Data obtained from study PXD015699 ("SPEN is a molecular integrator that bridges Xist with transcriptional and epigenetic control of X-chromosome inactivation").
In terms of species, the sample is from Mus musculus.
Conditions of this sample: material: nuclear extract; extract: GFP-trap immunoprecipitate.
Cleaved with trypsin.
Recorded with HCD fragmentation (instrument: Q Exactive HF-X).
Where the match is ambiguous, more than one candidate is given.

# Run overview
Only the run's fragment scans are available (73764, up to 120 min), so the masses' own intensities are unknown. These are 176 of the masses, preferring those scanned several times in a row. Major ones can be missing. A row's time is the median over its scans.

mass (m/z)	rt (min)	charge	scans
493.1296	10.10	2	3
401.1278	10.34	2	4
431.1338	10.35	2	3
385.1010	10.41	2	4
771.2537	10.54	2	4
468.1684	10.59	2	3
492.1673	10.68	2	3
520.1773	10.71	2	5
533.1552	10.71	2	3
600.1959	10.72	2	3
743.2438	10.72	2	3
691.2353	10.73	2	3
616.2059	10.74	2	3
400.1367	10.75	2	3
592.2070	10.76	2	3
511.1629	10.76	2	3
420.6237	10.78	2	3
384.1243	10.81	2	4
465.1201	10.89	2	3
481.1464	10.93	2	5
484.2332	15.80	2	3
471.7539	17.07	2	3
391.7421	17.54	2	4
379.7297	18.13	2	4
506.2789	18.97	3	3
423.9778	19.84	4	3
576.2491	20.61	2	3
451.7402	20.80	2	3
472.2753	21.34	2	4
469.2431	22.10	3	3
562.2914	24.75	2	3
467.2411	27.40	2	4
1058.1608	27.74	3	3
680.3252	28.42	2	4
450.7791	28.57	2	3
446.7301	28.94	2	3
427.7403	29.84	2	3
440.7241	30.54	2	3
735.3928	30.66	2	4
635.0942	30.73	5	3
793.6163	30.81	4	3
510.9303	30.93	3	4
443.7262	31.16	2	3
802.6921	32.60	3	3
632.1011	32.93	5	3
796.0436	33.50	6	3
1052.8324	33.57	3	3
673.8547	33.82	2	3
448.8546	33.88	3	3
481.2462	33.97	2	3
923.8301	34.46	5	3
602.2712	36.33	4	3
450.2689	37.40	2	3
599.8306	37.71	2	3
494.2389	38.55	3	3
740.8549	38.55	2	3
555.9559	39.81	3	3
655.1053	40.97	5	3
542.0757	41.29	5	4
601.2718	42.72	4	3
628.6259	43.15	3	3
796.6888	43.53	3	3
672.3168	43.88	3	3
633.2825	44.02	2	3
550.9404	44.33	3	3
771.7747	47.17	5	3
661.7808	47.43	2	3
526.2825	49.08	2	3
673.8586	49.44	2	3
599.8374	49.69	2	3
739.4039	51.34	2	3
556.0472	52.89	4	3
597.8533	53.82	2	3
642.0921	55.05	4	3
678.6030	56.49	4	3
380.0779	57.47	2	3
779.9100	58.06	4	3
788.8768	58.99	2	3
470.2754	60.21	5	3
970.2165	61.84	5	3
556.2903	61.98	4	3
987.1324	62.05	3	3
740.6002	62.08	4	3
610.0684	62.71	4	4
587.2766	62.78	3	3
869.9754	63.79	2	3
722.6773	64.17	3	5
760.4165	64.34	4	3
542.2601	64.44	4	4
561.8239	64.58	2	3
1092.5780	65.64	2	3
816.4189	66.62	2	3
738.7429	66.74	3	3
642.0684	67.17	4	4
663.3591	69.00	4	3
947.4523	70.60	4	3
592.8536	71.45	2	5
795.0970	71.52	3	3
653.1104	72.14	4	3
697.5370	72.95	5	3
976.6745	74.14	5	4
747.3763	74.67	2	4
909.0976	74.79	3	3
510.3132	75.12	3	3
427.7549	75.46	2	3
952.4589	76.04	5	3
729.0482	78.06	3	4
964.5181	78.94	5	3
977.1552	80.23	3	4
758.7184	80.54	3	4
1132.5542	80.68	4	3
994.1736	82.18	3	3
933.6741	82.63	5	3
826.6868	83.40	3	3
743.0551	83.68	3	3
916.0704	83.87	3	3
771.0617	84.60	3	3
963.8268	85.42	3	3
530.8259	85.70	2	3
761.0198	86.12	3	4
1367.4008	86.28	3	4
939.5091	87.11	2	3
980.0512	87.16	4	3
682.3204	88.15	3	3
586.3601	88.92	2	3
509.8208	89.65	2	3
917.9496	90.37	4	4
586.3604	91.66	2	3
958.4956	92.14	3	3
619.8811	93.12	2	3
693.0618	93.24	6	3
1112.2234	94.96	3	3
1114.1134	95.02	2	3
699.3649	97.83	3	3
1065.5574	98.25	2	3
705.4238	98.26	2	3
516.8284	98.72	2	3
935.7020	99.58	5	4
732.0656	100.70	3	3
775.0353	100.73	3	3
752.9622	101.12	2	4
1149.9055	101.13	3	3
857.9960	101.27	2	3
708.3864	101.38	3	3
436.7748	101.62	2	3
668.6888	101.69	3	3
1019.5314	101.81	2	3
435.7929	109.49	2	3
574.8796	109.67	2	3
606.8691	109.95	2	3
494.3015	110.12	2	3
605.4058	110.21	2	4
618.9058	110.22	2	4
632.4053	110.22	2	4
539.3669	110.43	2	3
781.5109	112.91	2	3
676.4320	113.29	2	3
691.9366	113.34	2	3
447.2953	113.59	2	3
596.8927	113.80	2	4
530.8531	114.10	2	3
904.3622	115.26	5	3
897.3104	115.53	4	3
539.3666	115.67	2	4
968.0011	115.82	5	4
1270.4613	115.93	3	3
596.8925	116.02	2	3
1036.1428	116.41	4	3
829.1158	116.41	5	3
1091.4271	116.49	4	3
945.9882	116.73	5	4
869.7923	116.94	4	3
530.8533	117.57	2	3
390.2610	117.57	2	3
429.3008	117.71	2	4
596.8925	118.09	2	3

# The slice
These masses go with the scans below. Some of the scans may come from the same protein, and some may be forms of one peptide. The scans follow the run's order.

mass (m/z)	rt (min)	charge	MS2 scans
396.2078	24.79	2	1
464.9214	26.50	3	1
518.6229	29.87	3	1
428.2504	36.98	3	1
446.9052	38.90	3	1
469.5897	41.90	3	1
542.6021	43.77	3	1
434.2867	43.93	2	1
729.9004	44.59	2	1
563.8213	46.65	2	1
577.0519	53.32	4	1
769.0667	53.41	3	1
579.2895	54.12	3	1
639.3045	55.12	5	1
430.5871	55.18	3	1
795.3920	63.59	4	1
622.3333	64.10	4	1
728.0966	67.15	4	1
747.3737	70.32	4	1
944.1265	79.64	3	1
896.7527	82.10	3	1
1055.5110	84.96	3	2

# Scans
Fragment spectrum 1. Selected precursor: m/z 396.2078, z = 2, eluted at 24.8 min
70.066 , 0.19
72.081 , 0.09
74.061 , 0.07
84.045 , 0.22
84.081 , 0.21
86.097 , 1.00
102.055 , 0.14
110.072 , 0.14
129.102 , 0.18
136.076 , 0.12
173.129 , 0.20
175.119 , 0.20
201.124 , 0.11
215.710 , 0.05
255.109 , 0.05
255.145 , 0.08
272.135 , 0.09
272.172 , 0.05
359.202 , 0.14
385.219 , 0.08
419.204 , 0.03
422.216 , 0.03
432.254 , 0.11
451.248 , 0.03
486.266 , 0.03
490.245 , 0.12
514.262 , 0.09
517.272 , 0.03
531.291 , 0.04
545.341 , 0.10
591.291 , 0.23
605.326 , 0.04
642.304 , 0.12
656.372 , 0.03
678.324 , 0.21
Explained peaks:
y1: 175.119
y2: 272.172
y3: 359.202
y4: 490.245
y5: 591.291
y6: 678.324
b2: 201.124
y2-NH3: 255.145
a2: 173.129
imm(P): 70.066
imm(T): 74.061
imm(L/I): 86.097
Proposed sequence: LSTMSPR
Conf.: 99%
From: MORC family CW-type zinc finger protein 4 (Morc4, Q8BMD7) (or a close relative)
Likely also present: DRLEQLERK (3+, m/z 396.22): b2 272.135, b3 385.219, y3 432.254, b4 514.262, y4 545.341

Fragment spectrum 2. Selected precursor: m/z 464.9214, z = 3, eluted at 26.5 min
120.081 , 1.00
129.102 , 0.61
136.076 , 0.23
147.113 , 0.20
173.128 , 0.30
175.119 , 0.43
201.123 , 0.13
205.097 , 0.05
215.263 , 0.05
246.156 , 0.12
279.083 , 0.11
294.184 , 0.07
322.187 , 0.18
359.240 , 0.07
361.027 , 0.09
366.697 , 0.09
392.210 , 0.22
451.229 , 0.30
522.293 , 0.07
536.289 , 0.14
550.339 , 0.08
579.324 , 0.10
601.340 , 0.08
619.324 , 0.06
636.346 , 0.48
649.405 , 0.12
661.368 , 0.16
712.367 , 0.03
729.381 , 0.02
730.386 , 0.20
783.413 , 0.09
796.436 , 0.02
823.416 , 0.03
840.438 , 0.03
Explained peaks:
y1: 175.119
y2: 322.187
y3: 451.229
y5: 661.368
b5++: 366.697
b8++: 536.289
imm(F): 120.081
imm(Y): 136.076
Proposed sequence: YRQQRPLEFR
Conf.: 75%
From: Myeloid leukemia factor 2 (Mlf2, Q99KX1), if the peptide is right

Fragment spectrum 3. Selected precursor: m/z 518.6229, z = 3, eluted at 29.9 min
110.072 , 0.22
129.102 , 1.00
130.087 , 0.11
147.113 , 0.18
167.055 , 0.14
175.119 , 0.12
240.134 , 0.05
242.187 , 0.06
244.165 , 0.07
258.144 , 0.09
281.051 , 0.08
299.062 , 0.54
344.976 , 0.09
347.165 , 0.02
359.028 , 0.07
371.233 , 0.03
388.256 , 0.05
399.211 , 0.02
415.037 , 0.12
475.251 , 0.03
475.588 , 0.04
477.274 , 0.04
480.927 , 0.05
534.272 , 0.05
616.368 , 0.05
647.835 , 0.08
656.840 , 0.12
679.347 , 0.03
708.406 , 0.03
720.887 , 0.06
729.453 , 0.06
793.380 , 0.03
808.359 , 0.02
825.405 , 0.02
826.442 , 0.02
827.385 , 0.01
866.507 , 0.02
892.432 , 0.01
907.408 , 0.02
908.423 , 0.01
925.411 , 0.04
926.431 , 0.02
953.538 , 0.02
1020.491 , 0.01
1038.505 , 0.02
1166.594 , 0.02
Explained peaks:
y1: 147.113
y3: 388.256
y4++: 244.165
y5: 616.368
y6: 729.453
y7: 866.507
y8: 953.538
y8++: 477.274
y11++: 656.840
y12++: 720.887
y12+++: 480.927
b2: 242.187
b3: 371.233
b7: 825.405
b9++: 534.272
b10: 1166.594
y1-H2O: 129.102
y1-NH3: 130.087
y2-NH3: 258.144
y11-H2O++: 647.835
imm(H): 110.072
Proposed sequence: LKETESHLEVLQK
Conf.: 99%
From: MORC family CW-type zinc finger protein 4 (Morc4, Q8BMD7)

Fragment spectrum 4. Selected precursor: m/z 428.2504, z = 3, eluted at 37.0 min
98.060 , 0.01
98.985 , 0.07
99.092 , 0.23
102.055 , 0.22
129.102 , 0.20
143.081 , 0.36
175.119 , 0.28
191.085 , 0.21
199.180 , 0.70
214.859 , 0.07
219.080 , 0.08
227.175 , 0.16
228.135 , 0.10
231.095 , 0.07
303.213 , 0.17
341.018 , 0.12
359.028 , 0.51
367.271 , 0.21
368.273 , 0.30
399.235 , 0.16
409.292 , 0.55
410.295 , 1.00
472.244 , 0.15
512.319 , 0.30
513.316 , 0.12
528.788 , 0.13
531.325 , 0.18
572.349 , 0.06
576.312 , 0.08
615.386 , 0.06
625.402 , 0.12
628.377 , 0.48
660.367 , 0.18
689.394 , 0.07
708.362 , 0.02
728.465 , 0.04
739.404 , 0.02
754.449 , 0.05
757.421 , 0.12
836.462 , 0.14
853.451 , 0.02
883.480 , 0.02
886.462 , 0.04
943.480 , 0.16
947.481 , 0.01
Explained peaks:
y1: 175.119
y2: 303.213
y4: 531.325
y5: 628.377
y6: 757.421
y7: 886.462
y8: 943.480
y8++: 472.244
y9++: 528.788
b2: 227.175
y4-H2O: 513.316
y6-H2O: 739.404
a2: 199.180
imm(E): 102.055
Proposed sequence: LILGEEPVEKR
Conf.: 99%
From: MORC family CW-type zinc finger protein 4 (Morc4, Q8BMD7)

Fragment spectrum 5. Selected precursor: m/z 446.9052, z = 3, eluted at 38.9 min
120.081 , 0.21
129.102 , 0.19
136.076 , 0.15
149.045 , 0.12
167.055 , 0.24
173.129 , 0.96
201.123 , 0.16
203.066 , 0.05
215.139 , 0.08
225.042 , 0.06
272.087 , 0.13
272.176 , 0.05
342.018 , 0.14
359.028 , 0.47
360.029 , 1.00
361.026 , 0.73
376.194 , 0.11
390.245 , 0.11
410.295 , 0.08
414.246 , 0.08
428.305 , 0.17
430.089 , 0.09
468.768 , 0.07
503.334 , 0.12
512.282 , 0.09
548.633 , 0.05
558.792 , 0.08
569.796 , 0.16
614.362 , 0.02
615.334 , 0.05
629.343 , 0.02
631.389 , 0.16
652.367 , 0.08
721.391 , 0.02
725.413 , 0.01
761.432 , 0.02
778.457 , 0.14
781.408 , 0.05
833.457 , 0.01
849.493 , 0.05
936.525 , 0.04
Explained peaks:
y3: 390.245
y4: 503.334
y5: 631.389
y6: 778.457
y7: 849.493
y8: 936.525
y8++: 468.768
y9++: 512.282
y10++: 569.796
b2: 201.123
y1-H2O: 129.102
y5-NH3: 614.362
y6-NH3: 761.432
a2: 173.129
imm(F): 120.081
Proposed sequence: SLDSSAFQISRK
Conf.: 99%
From: MORC family CW-type zinc finger protein 4 (Morc4, Q8BMD7)

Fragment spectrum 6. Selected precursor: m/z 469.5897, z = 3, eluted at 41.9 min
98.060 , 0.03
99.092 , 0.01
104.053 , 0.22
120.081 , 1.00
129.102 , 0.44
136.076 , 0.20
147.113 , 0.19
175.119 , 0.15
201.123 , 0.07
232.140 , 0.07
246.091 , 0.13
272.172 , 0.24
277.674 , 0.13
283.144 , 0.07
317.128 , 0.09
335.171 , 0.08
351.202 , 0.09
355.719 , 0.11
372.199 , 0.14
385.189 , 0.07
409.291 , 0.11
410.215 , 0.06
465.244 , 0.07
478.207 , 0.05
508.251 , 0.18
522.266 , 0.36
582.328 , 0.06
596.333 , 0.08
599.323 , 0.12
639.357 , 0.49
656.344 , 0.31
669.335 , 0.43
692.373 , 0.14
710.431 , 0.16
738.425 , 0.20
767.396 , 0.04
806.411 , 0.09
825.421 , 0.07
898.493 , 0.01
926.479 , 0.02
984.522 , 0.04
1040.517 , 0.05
Explained peaks:
y1: 147.113
y3: 351.202
y4: 465.244
y5: 522.266
y6: 669.335
y6++: 335.171
y8: 825.421
y11++: 596.333
b3: 372.199
b6: 639.357
b7: 738.425
y1-H2O: 129.102
a7: 710.431
imm(F): 120.081
Proposed sequence: SQRPIGVFGNGFK
Conf.: 99%
From: MORC family CW-type zinc finger protein 4 (Morc4, Q8BMD7)
Likely also present: MNALFEGR (2+, m/z 469.23): y1 175.119, y2 232.140, b2 246.091, b3 317.128, y4 508.251, y6 692.373, y7 806.411

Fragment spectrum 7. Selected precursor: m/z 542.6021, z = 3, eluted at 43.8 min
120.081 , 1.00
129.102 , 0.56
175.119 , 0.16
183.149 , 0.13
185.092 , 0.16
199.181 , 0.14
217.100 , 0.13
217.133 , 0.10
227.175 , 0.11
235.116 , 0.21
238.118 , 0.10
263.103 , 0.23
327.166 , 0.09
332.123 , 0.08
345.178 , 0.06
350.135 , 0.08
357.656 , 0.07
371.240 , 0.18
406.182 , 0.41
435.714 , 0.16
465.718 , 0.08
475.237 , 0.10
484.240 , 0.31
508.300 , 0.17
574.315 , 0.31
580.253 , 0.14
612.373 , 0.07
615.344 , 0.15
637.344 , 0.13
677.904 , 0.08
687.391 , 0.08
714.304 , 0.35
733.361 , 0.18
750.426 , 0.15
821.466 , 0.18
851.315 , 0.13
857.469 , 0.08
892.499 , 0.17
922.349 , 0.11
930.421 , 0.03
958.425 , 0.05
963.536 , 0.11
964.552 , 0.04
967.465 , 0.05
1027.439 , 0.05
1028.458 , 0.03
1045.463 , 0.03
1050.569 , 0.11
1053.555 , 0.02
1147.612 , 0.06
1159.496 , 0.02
Explained peaks:
y1: 175.119
y3: 371.240
y4: 508.300
y5: 637.344
y6: 750.426
y7: 821.466
y8: 892.499
y9: 963.536
y10: 1050.569
y11: 1147.612
y11++: 574.315
b2: 263.103
b3: 350.135
b3-H2O: 332.123
internal PS: 185.092
internal PSAA: 327.166
imm(F): 120.081
Proposed sequence: FDSEPSAAALEHPVR
Conf.: 99%
From: Protein SON (Son, Q9QX47)

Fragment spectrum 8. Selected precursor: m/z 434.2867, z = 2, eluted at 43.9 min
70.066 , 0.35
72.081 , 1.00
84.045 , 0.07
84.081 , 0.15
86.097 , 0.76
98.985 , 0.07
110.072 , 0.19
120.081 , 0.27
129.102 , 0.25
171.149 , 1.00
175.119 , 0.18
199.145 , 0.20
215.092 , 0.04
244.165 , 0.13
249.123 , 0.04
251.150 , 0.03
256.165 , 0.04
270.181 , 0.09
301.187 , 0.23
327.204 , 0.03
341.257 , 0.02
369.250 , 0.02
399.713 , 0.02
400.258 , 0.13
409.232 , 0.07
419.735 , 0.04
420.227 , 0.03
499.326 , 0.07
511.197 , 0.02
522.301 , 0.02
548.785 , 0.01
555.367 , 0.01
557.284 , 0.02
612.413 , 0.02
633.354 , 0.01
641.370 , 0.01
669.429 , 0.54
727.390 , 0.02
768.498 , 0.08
Explained peaks:
y2: 244.165
y3: 301.187
y4: 400.258
y5: 499.326
y6: 612.413
y7: 669.429
y8: 768.498
b2: 199.145
b3: 256.165
b4: 369.250
y1-H2O: 129.102
a2: 171.149
a4: 341.257
internal VGL: 270.181
imm(P): 70.066
imm(V): 72.081
imm(K-NH3): 84.081
imm(L/I): 86.097
Proposed sequence: VVGLVVGPK
Conf.: 99%
From: Mex3 RNA binding family member A (Mex3a, G3UYU0) (or a close relative)

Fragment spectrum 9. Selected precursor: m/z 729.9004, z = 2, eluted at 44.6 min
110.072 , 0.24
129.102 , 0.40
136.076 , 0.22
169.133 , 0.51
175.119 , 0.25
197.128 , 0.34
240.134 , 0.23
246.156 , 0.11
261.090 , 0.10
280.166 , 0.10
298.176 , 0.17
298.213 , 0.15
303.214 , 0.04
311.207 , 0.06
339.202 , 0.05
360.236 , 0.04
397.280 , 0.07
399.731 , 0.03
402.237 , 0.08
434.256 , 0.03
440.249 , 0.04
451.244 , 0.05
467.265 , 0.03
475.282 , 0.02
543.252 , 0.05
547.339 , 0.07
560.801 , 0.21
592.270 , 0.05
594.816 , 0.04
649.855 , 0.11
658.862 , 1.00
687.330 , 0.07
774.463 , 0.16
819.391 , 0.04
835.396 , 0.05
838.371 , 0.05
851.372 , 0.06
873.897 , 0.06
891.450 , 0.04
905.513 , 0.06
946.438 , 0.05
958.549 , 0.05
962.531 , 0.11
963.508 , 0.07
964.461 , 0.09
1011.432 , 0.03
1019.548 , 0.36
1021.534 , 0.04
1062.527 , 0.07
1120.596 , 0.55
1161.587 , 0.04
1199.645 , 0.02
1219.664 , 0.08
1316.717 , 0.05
Explained peaks:
y2: 303.214
y3: 434.256
y4: 547.339
y7: 774.463
y8: 905.513
y9: 962.531
y10: 1019.548
y11: 1120.596
y11++: 560.801
y12: 1219.664
y13: 1316.717
y13++: 658.862
b3: 240.134
b4: 339.202
b5: 440.249
y1-H2O: 129.102
y13-H2O++: 649.855
a4: 311.207
internal PV-CO: 169.133
internal PV: 197.128
internal PVT-H2O: 280.166
internal PVT: 298.176
Proposed sequence: AAPVTGGMGAVLMRK
Conf.: 99%
From: Protein SON (Son, Q9QX47)

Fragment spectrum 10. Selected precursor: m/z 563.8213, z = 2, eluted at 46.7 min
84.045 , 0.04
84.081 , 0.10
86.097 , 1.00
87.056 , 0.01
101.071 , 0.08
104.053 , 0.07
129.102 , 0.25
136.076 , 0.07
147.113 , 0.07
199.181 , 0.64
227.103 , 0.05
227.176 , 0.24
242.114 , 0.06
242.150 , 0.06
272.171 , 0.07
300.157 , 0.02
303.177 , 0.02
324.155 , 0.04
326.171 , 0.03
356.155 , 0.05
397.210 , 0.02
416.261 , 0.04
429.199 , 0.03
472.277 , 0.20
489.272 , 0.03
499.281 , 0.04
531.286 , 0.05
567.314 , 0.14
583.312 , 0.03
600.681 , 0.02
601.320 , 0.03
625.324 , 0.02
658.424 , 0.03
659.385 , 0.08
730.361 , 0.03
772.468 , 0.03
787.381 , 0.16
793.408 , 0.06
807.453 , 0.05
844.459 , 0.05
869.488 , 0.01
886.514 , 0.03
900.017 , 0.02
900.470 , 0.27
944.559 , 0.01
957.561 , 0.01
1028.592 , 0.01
Relative to scan 4, this peptide measures about 156.10 Da lighter. Recurring here: scan 4's b2. Shifted by that mass: scan 4's y2 to 147.113 (y1 here), y5 to 472.277 (y4 here), y6 to 601.320 (y5 here), y7 to 730.361 (y6 here), y8 to 787.381 (y7 here).
Explained peaks:
y1: 147.113
y4: 472.277
y5: 601.320
y6: 730.361
y7: 787.381
y8: 900.470
b2: 227.176
y1-H2O: 129.102
y5-H2O: 583.312
a2: 199.181
internal EP: 227.103
internal LGE: 300.157
internal EPV: 326.171
internal LGEE: 429.199
imm(E-H2O): 84.045
imm(K-NH3): 84.081
imm(L/I): 86.097
Proposed sequence: LILGEEPVEK
Conf.: 99%
From: MORC family CW-type zinc finger protein 4 (Morc4, Q8BMD7)

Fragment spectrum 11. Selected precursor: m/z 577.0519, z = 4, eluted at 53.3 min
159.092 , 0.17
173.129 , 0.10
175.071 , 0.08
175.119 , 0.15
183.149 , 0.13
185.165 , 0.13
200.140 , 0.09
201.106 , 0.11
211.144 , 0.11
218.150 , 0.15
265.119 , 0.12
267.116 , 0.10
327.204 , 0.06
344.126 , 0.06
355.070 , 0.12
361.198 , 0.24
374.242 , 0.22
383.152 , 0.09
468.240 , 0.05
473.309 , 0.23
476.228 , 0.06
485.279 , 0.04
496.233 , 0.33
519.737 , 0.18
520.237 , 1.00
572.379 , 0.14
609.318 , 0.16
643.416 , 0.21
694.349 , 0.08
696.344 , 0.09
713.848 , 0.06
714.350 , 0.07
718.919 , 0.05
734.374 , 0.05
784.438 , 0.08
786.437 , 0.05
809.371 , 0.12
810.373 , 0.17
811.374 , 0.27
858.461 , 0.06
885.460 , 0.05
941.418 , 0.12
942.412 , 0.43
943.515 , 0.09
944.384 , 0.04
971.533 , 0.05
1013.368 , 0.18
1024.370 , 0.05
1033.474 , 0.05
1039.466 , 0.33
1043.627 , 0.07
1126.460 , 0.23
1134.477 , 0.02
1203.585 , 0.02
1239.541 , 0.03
Explained peaks:
y2: 218.150
y4: 374.242
y5: 473.309
y6: 572.379
y7: 643.416
y11: 1043.627
b2: 175.071
b10: 1134.477
y2-H2O: 200.140
Proposed sequence: SSENIDKDMNKGPFVAVVGVAK
Conf.: 90%
From: MORC family CW-type zinc finger protein 4 (Morc4, Q8BMD7)

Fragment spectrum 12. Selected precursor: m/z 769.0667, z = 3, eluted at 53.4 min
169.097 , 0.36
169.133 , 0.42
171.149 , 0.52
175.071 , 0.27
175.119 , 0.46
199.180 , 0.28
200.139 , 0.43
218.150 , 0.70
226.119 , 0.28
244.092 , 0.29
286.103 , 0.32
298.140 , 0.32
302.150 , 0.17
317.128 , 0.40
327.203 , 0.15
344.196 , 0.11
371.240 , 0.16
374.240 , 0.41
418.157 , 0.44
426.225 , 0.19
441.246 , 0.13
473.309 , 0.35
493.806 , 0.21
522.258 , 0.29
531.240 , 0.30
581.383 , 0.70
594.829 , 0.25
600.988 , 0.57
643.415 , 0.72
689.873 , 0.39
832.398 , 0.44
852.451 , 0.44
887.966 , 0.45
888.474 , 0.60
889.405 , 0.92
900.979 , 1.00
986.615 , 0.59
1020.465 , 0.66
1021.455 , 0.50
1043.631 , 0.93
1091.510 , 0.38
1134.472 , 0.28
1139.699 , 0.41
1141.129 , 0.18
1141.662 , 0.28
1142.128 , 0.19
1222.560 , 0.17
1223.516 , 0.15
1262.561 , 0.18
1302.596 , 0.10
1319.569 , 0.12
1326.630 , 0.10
The same neutral mass as scan 11, at another charge and at about the same time. Shared peaks include that scan's b2, b10, y2, y4, y5, y7 and y11.
Explained peaks:
y2: 218.150
y4: 374.240
y5: 473.309
y7: 643.415
y10: 986.615
y10++: 493.806
y11: 1043.631
b2: 175.071
b4: 418.157
b5: 531.240
b10: 1134.472
b11: 1262.561
y2-H2O: 200.139
b3-H2O: 286.103
internal GPF: 302.150
internal AVVG: 327.203
internal PFV: 344.196
Proposed sequence: SSENIDKDMNKGPFVAVVGVAK
Conf.: 99%
From: MORC family CW-type zinc finger protein 4 (Morc4, Q8BMD7)

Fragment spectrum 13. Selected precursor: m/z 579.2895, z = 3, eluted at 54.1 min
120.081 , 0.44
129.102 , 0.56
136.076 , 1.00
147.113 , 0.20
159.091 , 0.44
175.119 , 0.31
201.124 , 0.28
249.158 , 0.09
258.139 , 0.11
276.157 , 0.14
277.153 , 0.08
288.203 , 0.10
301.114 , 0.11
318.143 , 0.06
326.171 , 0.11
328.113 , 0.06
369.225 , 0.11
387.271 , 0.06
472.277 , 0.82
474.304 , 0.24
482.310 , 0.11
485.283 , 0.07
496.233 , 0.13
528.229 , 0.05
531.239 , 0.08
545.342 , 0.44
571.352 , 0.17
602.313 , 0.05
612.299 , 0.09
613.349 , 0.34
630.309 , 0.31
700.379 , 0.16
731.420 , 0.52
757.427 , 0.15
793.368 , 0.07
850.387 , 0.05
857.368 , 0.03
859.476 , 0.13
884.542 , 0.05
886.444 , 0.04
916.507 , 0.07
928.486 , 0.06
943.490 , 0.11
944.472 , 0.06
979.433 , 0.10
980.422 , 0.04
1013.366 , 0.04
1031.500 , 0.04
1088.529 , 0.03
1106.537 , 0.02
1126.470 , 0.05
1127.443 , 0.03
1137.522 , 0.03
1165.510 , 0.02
Explained peaks:
y1: 147.113
y2: 276.157
y4: 472.277
y5: 571.352
y6: 757.427
y8: 943.490
y9: 1106.537
b5: 531.239
b6: 630.309
b7: 793.368
b8: 850.387
b9: 979.433
b10: 1165.510
y1-H2O: 129.102
y9-H2O: 1088.529
b6-H2O: 612.299
a6: 602.313
a10: 1137.522
internal PVE: 326.171
imm(Y): 136.076
imm(W): 159.091
Proposed sequence: KEADSVYGEWVPVEK
Conf.: 99%
From: Protein SON (Son, Q9QX47)

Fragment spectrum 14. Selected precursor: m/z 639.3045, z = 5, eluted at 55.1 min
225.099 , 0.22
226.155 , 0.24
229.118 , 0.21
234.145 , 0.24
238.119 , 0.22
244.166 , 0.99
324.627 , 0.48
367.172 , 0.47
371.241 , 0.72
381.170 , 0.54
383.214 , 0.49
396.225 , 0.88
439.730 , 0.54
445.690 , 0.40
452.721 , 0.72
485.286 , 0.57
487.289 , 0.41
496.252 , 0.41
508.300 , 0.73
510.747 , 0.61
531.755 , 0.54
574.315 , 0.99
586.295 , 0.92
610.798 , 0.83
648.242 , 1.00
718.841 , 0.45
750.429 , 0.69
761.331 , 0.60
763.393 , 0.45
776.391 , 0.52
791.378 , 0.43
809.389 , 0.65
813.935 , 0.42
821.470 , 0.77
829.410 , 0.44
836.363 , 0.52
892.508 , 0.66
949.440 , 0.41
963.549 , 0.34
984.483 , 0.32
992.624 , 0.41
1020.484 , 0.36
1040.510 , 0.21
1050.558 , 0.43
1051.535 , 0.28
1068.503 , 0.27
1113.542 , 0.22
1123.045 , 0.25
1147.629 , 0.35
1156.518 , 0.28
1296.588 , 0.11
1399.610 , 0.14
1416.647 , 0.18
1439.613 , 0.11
Relative to scan 7, the neutral mass is about 1566.70 Da heavier. The peaks in common include that scan's y4, y6, y7, y8, y9, y10, y11 and y11++.
Explained peaks:
y3: 371.241
y4: 508.300
y6: 750.429
y7: 821.470
y8: 892.508
y9: 963.549
y10: 1050.558
y11: 1147.629
y11++: 574.315
y11+++: 383.214
b2: 225.099
b6: 648.242
b6++: 324.627
b7: 761.331
b7++: 381.170
b8++: 445.690
b13: 1439.613
Proposed sequence: SHHDGNLESDSFLKFDSEPSAAALEHPVR
Conf.: 90%
From: Protein SON (Son, Q9QX47)

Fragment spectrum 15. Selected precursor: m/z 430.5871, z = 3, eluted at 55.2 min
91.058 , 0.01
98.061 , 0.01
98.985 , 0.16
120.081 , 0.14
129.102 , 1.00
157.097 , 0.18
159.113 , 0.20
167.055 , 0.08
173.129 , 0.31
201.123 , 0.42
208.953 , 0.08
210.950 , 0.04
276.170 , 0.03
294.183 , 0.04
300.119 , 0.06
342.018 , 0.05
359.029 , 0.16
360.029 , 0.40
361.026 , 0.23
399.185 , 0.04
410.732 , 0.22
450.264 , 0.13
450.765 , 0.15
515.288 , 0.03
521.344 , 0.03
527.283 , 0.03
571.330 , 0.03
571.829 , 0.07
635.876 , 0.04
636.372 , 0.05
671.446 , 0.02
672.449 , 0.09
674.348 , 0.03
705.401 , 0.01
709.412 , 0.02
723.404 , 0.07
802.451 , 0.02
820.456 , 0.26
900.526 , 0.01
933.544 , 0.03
Explained peaks:
y2: 294.183
y4: 521.344
y5: 636.372
y6: 723.404
y7: 820.456
y7++: 410.732
y8: 933.544
b2: 157.097
y2-H2O: 276.170
y7-H2O: 802.451
a2: 129.102
internal SL-CO: 173.129
internal SL: 201.123
internal PSD: 300.119
internal PSDV: 399.185
internal PSDVK: 527.283
internal PSDVKF: 674.348
imm(F): 120.081
Proposed sequence: GVSLLPSDVKFK
Conf.: 99%
From: Putative helicase MOV-10 (Mov10, P23249)

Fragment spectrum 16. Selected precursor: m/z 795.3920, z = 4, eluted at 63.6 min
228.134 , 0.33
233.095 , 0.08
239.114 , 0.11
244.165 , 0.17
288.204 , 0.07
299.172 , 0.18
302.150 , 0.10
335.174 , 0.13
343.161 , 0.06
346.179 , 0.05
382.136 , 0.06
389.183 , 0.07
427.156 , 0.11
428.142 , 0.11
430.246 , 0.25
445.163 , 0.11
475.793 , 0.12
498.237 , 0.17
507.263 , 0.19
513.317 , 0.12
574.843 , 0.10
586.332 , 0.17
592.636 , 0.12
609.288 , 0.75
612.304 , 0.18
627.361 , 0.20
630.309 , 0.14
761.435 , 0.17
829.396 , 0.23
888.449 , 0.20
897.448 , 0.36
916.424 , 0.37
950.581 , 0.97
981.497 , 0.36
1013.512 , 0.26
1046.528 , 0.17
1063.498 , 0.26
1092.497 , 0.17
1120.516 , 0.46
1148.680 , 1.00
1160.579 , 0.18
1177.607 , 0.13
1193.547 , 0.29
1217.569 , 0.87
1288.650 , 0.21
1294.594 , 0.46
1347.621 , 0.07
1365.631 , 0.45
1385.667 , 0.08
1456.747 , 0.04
Explained peaks:
y3: 335.174
y4: 498.237
y7: 829.396
y8: 916.424
y9: 1063.498
y10: 1120.516
y11: 1217.569
y11++: 609.288
y13: 1385.667
b6: 761.435
b8: 1013.512
b8++: 507.263
b9: 1160.579
b15++: 897.448
b17++: 981.497
b15-H2O++: 888.449
internal PGF: 302.150
internal PGFS: 389.183
Proposed sequence: LRTIYNHDFKPSYGTPAPGFSSMLYGMK
Conf.: 90%
From: Putative helicase MOV-10 (Mov10, P23249)

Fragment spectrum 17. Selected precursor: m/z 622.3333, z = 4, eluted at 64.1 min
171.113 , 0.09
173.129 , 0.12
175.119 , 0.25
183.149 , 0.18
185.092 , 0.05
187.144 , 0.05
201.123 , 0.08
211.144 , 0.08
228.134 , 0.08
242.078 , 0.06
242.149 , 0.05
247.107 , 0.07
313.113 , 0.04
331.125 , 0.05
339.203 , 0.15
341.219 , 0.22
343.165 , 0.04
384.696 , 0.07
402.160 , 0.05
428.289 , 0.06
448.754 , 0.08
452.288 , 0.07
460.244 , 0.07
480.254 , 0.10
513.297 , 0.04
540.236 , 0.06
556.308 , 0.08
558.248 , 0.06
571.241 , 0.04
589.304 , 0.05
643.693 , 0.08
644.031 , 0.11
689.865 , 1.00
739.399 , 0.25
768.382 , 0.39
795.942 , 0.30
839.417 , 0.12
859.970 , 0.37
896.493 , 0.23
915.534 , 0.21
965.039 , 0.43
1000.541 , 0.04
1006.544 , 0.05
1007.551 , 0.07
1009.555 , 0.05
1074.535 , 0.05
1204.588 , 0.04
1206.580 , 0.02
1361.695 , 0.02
Explained peaks:
y1: 175.119
y11++: 689.865
y11+++: 460.244
y12++: 739.399
y13++: 795.942
y14++: 859.970
y16++: 965.039
y16+++: 643.693
b3: 228.134
b4: 343.165
b7: 558.248
b9: 768.382
y11-NH3: 1361.695
b7-H2O: 540.236
internal VA: 171.113
internal PI-CO: 183.149
internal PI: 211.144
internal IQ: 242.149
internal ADSG: 331.125
internal PIQ: 339.203
internal QLV: 341.219
internal PIQL: 452.288
y16+++ M+1: 644.031
Proposed sequence: GVADSGAPIQLVPFNREEFVGKR
Conf.: 90%
From: MORC family CW-type zinc finger protein 4 (Morc4, Q8BMD7)

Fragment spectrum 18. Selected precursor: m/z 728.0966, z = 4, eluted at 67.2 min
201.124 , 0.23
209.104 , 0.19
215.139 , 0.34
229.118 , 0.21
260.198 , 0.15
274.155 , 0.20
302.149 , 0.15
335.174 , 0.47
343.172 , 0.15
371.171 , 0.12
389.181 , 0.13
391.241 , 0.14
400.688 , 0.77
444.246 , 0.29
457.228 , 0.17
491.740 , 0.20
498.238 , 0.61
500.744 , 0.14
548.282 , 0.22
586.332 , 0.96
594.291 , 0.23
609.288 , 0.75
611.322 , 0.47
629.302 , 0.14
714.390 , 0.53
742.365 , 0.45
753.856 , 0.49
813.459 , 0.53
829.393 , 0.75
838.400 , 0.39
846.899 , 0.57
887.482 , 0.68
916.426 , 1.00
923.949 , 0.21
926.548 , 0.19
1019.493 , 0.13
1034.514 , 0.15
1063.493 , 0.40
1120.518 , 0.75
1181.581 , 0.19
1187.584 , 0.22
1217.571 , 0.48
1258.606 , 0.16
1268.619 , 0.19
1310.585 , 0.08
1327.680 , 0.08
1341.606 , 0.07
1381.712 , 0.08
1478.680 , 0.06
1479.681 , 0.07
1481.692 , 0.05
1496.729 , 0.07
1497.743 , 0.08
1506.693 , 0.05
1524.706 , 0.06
Compared with scan 16, the neutral mass is about 269.18 Da lighter. Shared peaks include scan 16's y3, y4, y7, y8, y9, y10, y11 and y11++. Shifted by that mass, divided by the ion's charge: that scan's b17++ to 846.899 (b15++ here).
Explained peaks:
y3: 335.174
y4: 498.238
y5: 611.322
y6: 742.365
y7: 829.393
y8: 916.426
y9: 1063.493
y10: 1120.518
y11: 1217.571
y11++: 609.288
b2: 215.139
b5: 629.302
b8: 1019.493
b13: 1524.706
b15++: 846.899
b17++: 923.949
y5-NH3: 594.291
b13-H2O: 1506.693
b13-H2O++: 753.856
internal PGF: 302.149
internal PGFS: 389.181
Proposed sequence: TIYNHDFKPSYGTPAPGFSSMLYGMK
Conf.: 99%
From: Putative helicase MOV-10 (Mov10, P23249)
Likely also present: HAEPLHDLSFDNSDLVMLK (3+, m/z 727.69): b2 209.104, y2 260.198, b5 548.282, y9 1034.514, y10 1181.581, y11 1268.619, y13 1496.729

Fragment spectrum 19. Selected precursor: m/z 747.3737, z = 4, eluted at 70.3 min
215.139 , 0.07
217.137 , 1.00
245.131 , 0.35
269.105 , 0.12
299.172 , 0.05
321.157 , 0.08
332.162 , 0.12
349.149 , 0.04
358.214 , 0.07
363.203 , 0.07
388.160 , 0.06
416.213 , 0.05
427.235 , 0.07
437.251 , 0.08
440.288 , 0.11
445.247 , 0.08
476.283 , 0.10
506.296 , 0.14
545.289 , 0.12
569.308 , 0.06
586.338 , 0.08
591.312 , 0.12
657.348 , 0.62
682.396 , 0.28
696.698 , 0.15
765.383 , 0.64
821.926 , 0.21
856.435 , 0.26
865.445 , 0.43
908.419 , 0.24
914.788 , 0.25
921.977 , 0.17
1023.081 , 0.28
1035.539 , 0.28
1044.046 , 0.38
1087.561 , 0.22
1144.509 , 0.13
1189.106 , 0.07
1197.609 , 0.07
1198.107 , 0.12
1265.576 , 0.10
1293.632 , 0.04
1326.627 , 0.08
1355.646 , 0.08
Explained peaks:
y5: 586.338
y9++: 506.296
y12++: 657.348
y14++: 765.383
y15++: 821.926
y16++: 865.445
y17++: 921.977
y19++: 1044.046
y20++: 1087.561
y22++: 1197.609
y26+++: 914.788
b2: 245.131
b3: 332.162
b11: 1144.509
y5-NH3: 569.308
y16-H2O++: 856.435
y19-NH3++: 1035.539
y22-NH3++: 1189.106
b13-H2O: 1326.627
a2: 217.137
internal IT: 215.139
internal SGGF: 349.149
internal PFL: 358.214
internal SPFL: 445.247
y22++ M+1: 1198.107
Proposed sequence: MLSGGFGYSPFLSITDGNMPATRPASRR
Conf.: 90%
From: Myeloid leukemia factor 2 (Mlf2, Q99KX1)

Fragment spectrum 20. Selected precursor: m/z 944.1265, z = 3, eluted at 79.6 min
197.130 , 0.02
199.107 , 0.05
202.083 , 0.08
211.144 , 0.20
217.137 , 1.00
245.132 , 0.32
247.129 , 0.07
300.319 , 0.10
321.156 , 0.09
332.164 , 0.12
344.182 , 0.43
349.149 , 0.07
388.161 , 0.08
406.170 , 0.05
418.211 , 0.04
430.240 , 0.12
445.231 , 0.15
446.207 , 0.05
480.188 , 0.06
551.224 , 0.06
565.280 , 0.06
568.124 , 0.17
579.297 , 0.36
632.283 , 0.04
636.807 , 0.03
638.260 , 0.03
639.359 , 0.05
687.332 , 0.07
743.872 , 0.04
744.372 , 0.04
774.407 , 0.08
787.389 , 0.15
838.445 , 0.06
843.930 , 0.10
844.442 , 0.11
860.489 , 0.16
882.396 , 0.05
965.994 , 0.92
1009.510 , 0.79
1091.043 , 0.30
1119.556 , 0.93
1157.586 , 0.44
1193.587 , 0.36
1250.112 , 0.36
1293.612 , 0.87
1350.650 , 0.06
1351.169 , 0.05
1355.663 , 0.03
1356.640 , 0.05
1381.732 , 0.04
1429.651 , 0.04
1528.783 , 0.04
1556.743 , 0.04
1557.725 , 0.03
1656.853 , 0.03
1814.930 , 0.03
Relative to scan 19, this peptide measures about 156.11 Da lighter. Recurring here: that scan's b2 and b3. Shifted by that mass, divided by the ion's charge: that scan's y5 to 430.240 (y4 here), y12++ to 579.297 (y11++ here), y14++ to 687.332 (y13++ here), y15++ to 743.872 (y14++ here), y16++ to 787.389 (y15++ here).
Explained peaks:
y4: 430.240
y11: 1157.586
y11++: 579.297
y12++: 636.807
y13++: 687.332
y14++: 743.872
y15++: 787.389
y16++: 843.930
y18++: 965.994
y19++: 1009.510
y20++: 1091.043
y21++: 1119.556
y24++: 1250.112
y25++: 1293.612
b2: 245.132
b3: 332.164
b5: 446.207
y8-NH3: 838.445
y13-H2O: 1355.663
y13-NH3: 1356.640
y15-NH3: 1556.743
b7-H2O: 632.283
a2: 217.137
a5: 418.211
internal SGG: 202.083
internal SGGF: 349.149
y14++ M+1: 744.372
Proposed sequence: MLSGGFGYSPFLSITDGNMPATRPASR
Conf.: 99%
From: Myeloid leukemia factor 2 (Mlf2, Q99KX1)

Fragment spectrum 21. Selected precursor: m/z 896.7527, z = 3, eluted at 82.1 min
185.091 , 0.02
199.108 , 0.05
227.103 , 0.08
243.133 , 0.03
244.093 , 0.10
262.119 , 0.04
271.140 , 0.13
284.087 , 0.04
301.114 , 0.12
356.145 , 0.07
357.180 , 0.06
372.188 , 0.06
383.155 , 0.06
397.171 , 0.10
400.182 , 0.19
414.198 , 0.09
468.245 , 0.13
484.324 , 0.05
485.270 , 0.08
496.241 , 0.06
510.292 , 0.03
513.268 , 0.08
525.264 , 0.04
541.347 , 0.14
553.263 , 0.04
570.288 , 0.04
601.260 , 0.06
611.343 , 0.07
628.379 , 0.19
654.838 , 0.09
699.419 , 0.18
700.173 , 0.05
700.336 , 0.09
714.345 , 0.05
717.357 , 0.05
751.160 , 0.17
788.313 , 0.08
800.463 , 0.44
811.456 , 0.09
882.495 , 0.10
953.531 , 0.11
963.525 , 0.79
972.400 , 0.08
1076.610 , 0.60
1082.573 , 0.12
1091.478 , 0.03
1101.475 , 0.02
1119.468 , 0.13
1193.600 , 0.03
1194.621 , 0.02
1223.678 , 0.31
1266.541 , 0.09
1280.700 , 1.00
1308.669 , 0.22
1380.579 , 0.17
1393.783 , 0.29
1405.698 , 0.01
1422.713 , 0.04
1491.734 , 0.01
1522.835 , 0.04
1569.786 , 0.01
Explained peaks:
y4: 510.292
y5: 611.343
y7: 811.456
y8: 882.495
y9: 953.531
y10: 1082.573
y12: 1308.669
y12++: 654.838
y13: 1422.713
y14: 1569.786
b7: 788.313
b9: 972.400
b10: 1119.468
b11: 1266.541
b12: 1380.579
y11-H2O: 1193.600
a10: 1091.478
Proposed sequence: DEREGNSPSFFNPEEAATVTSYLK
Conf.: 90%
From: Putative helicase MOV-10 (Mov10, P23249)
Likely also present: VGNELGFLYTASGPLVR (2+, m/z 896.98): b3 271.140, b4 400.182, y4 484.324, b5 513.268, y5 541.347, b6 570.288, y6 628.379, y7 699.419, b7 717.357, y8 800.463, y9 963.525, y10 1076.610, y11 1223.678, y12 1280.700, y13 1393.783, y14 1522.835

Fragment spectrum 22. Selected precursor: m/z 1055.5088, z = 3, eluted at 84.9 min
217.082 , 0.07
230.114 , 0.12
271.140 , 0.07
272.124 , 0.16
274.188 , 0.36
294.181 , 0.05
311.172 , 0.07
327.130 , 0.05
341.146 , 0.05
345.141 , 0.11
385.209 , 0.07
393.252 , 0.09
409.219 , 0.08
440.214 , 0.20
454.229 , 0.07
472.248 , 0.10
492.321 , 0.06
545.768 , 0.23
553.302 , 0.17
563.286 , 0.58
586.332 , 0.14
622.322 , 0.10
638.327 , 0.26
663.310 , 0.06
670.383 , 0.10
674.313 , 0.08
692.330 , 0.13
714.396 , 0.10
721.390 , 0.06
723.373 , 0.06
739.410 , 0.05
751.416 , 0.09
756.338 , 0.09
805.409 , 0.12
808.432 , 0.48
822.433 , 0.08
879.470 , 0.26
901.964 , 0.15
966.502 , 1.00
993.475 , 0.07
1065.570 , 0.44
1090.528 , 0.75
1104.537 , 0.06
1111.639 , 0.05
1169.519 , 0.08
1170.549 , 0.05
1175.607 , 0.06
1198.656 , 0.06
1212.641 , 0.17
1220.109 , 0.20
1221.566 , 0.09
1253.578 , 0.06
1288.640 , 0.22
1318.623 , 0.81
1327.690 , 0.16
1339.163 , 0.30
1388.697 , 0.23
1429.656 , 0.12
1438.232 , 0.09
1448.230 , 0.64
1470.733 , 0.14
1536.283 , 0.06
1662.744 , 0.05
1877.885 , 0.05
Explained peaks:
y5: 563.286
y6: 692.330
y7: 805.409
y9: 993.475
y10: 1090.528
y10++: 545.768
y11: 1221.566
y12: 1318.623
y15: 1662.744
b3: 272.124
b4: 385.209
b7: 670.383
y6-H2O: 674.313
y13-NH3: 1429.656
b5-H2O: 454.229
b6-H2O: 553.302
internal SEQ-H2O: 327.130
internal SEQ: 345.141
Proposed sequence: AAELSVVSTSVISEQSEQPMPGMLEPSMTK with an M+1 precursor
Conf.: 55%
Competing matches: AAELSVVSTSVISEQ(deam)SEQPMPGMLEPSMTK [35%]
From: Protein SON (Son, Q9QX47)

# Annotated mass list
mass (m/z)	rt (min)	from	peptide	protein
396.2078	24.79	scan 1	LSTMSPR	Morc4 (or a close relative)
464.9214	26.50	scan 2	YRQQRPLEFR (uncertain)	Mlf2, if the peptide is right
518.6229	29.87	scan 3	LKETESHLEVLQK	Morc4
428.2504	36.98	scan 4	LILGEEPVEKR	Morc4
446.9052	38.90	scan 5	SLDSSAFQISRK	Morc4
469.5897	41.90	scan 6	SQRPIGVFGNGFK	Morc4
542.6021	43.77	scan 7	FDSEPSAAALEHPVR	Son
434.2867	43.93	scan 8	VVGLVVGPK	Mex3a (or a close relative)
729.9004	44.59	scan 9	AAPVTGGMGAVLMRK	Son
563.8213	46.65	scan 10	LILGEEPVEK	Morc4
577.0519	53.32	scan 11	SSENIDKDMNKGPFVAVVGVAK	Morc4
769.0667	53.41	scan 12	SSENIDKDMNKGPFVAVVGVAK	Morc4
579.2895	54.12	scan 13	KEADSVYGEWVPVEK	Son
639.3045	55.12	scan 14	SHHDGNLESDSFLKFDSEPSAAALEHPVR	Son
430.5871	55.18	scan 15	GVSLLPSDVKFK	Mov10
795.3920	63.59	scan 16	LRTIYNHDFKPSYGTPAPGFSSMLYGMK	Mov10
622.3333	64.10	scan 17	GVADSGAPIQLVPFNREEFVGKR	Morc4
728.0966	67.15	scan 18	TIYNHDFKPSYGTPAPGFSSMLYGMK	Mov10
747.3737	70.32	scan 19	MLSGGFGYSPFLSITDGNMPATRPASRR	Mlf2
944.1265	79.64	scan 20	MLSGGFGYSPFLSITDGNMPATRPASR	Mlf2
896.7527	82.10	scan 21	DEREGNSPSFFNPEEAATVTSYLK	Mov10
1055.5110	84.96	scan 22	AAELSVVSTSVISEQSEQPMPGMLEPSMTK with an M+1 precursor (uncertain)	Son

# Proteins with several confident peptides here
- Scans 1, 3, 4, 5, 6, 10, 11, 12 and 17: 8 peptides of MORC family CW-type zinc finger protein 4 (Morc4, Q8BMD7). These scans cover residues 32-38, 114-126, 547-558, 561-571, 672-716 and 851-863 of its 928 residues. 1 of the peptides could also come from a close relative.
- Scans 7, 9, 13, 14 and 22: 5 peptides of Protein SON (Son, Q9QX47). These scans cover residues 142-170, 208-237, 2204-2218 and 2319-2333 of its 2444 residues.
- Scans 15, 16, 18 and 21: 4 peptides of Putative helicase MOV-10 (Mov10, P23249). These scans cover residues 35-62, 481-492 and 786-809 of its 1004 residues.
- Scans 19 and 20: 2 peptides of Myeloid leukemia factor 2 (Mlf2, Q99KX1). These scans cover residues 30-57 of its 247 residues. Scan 2 may belong here too.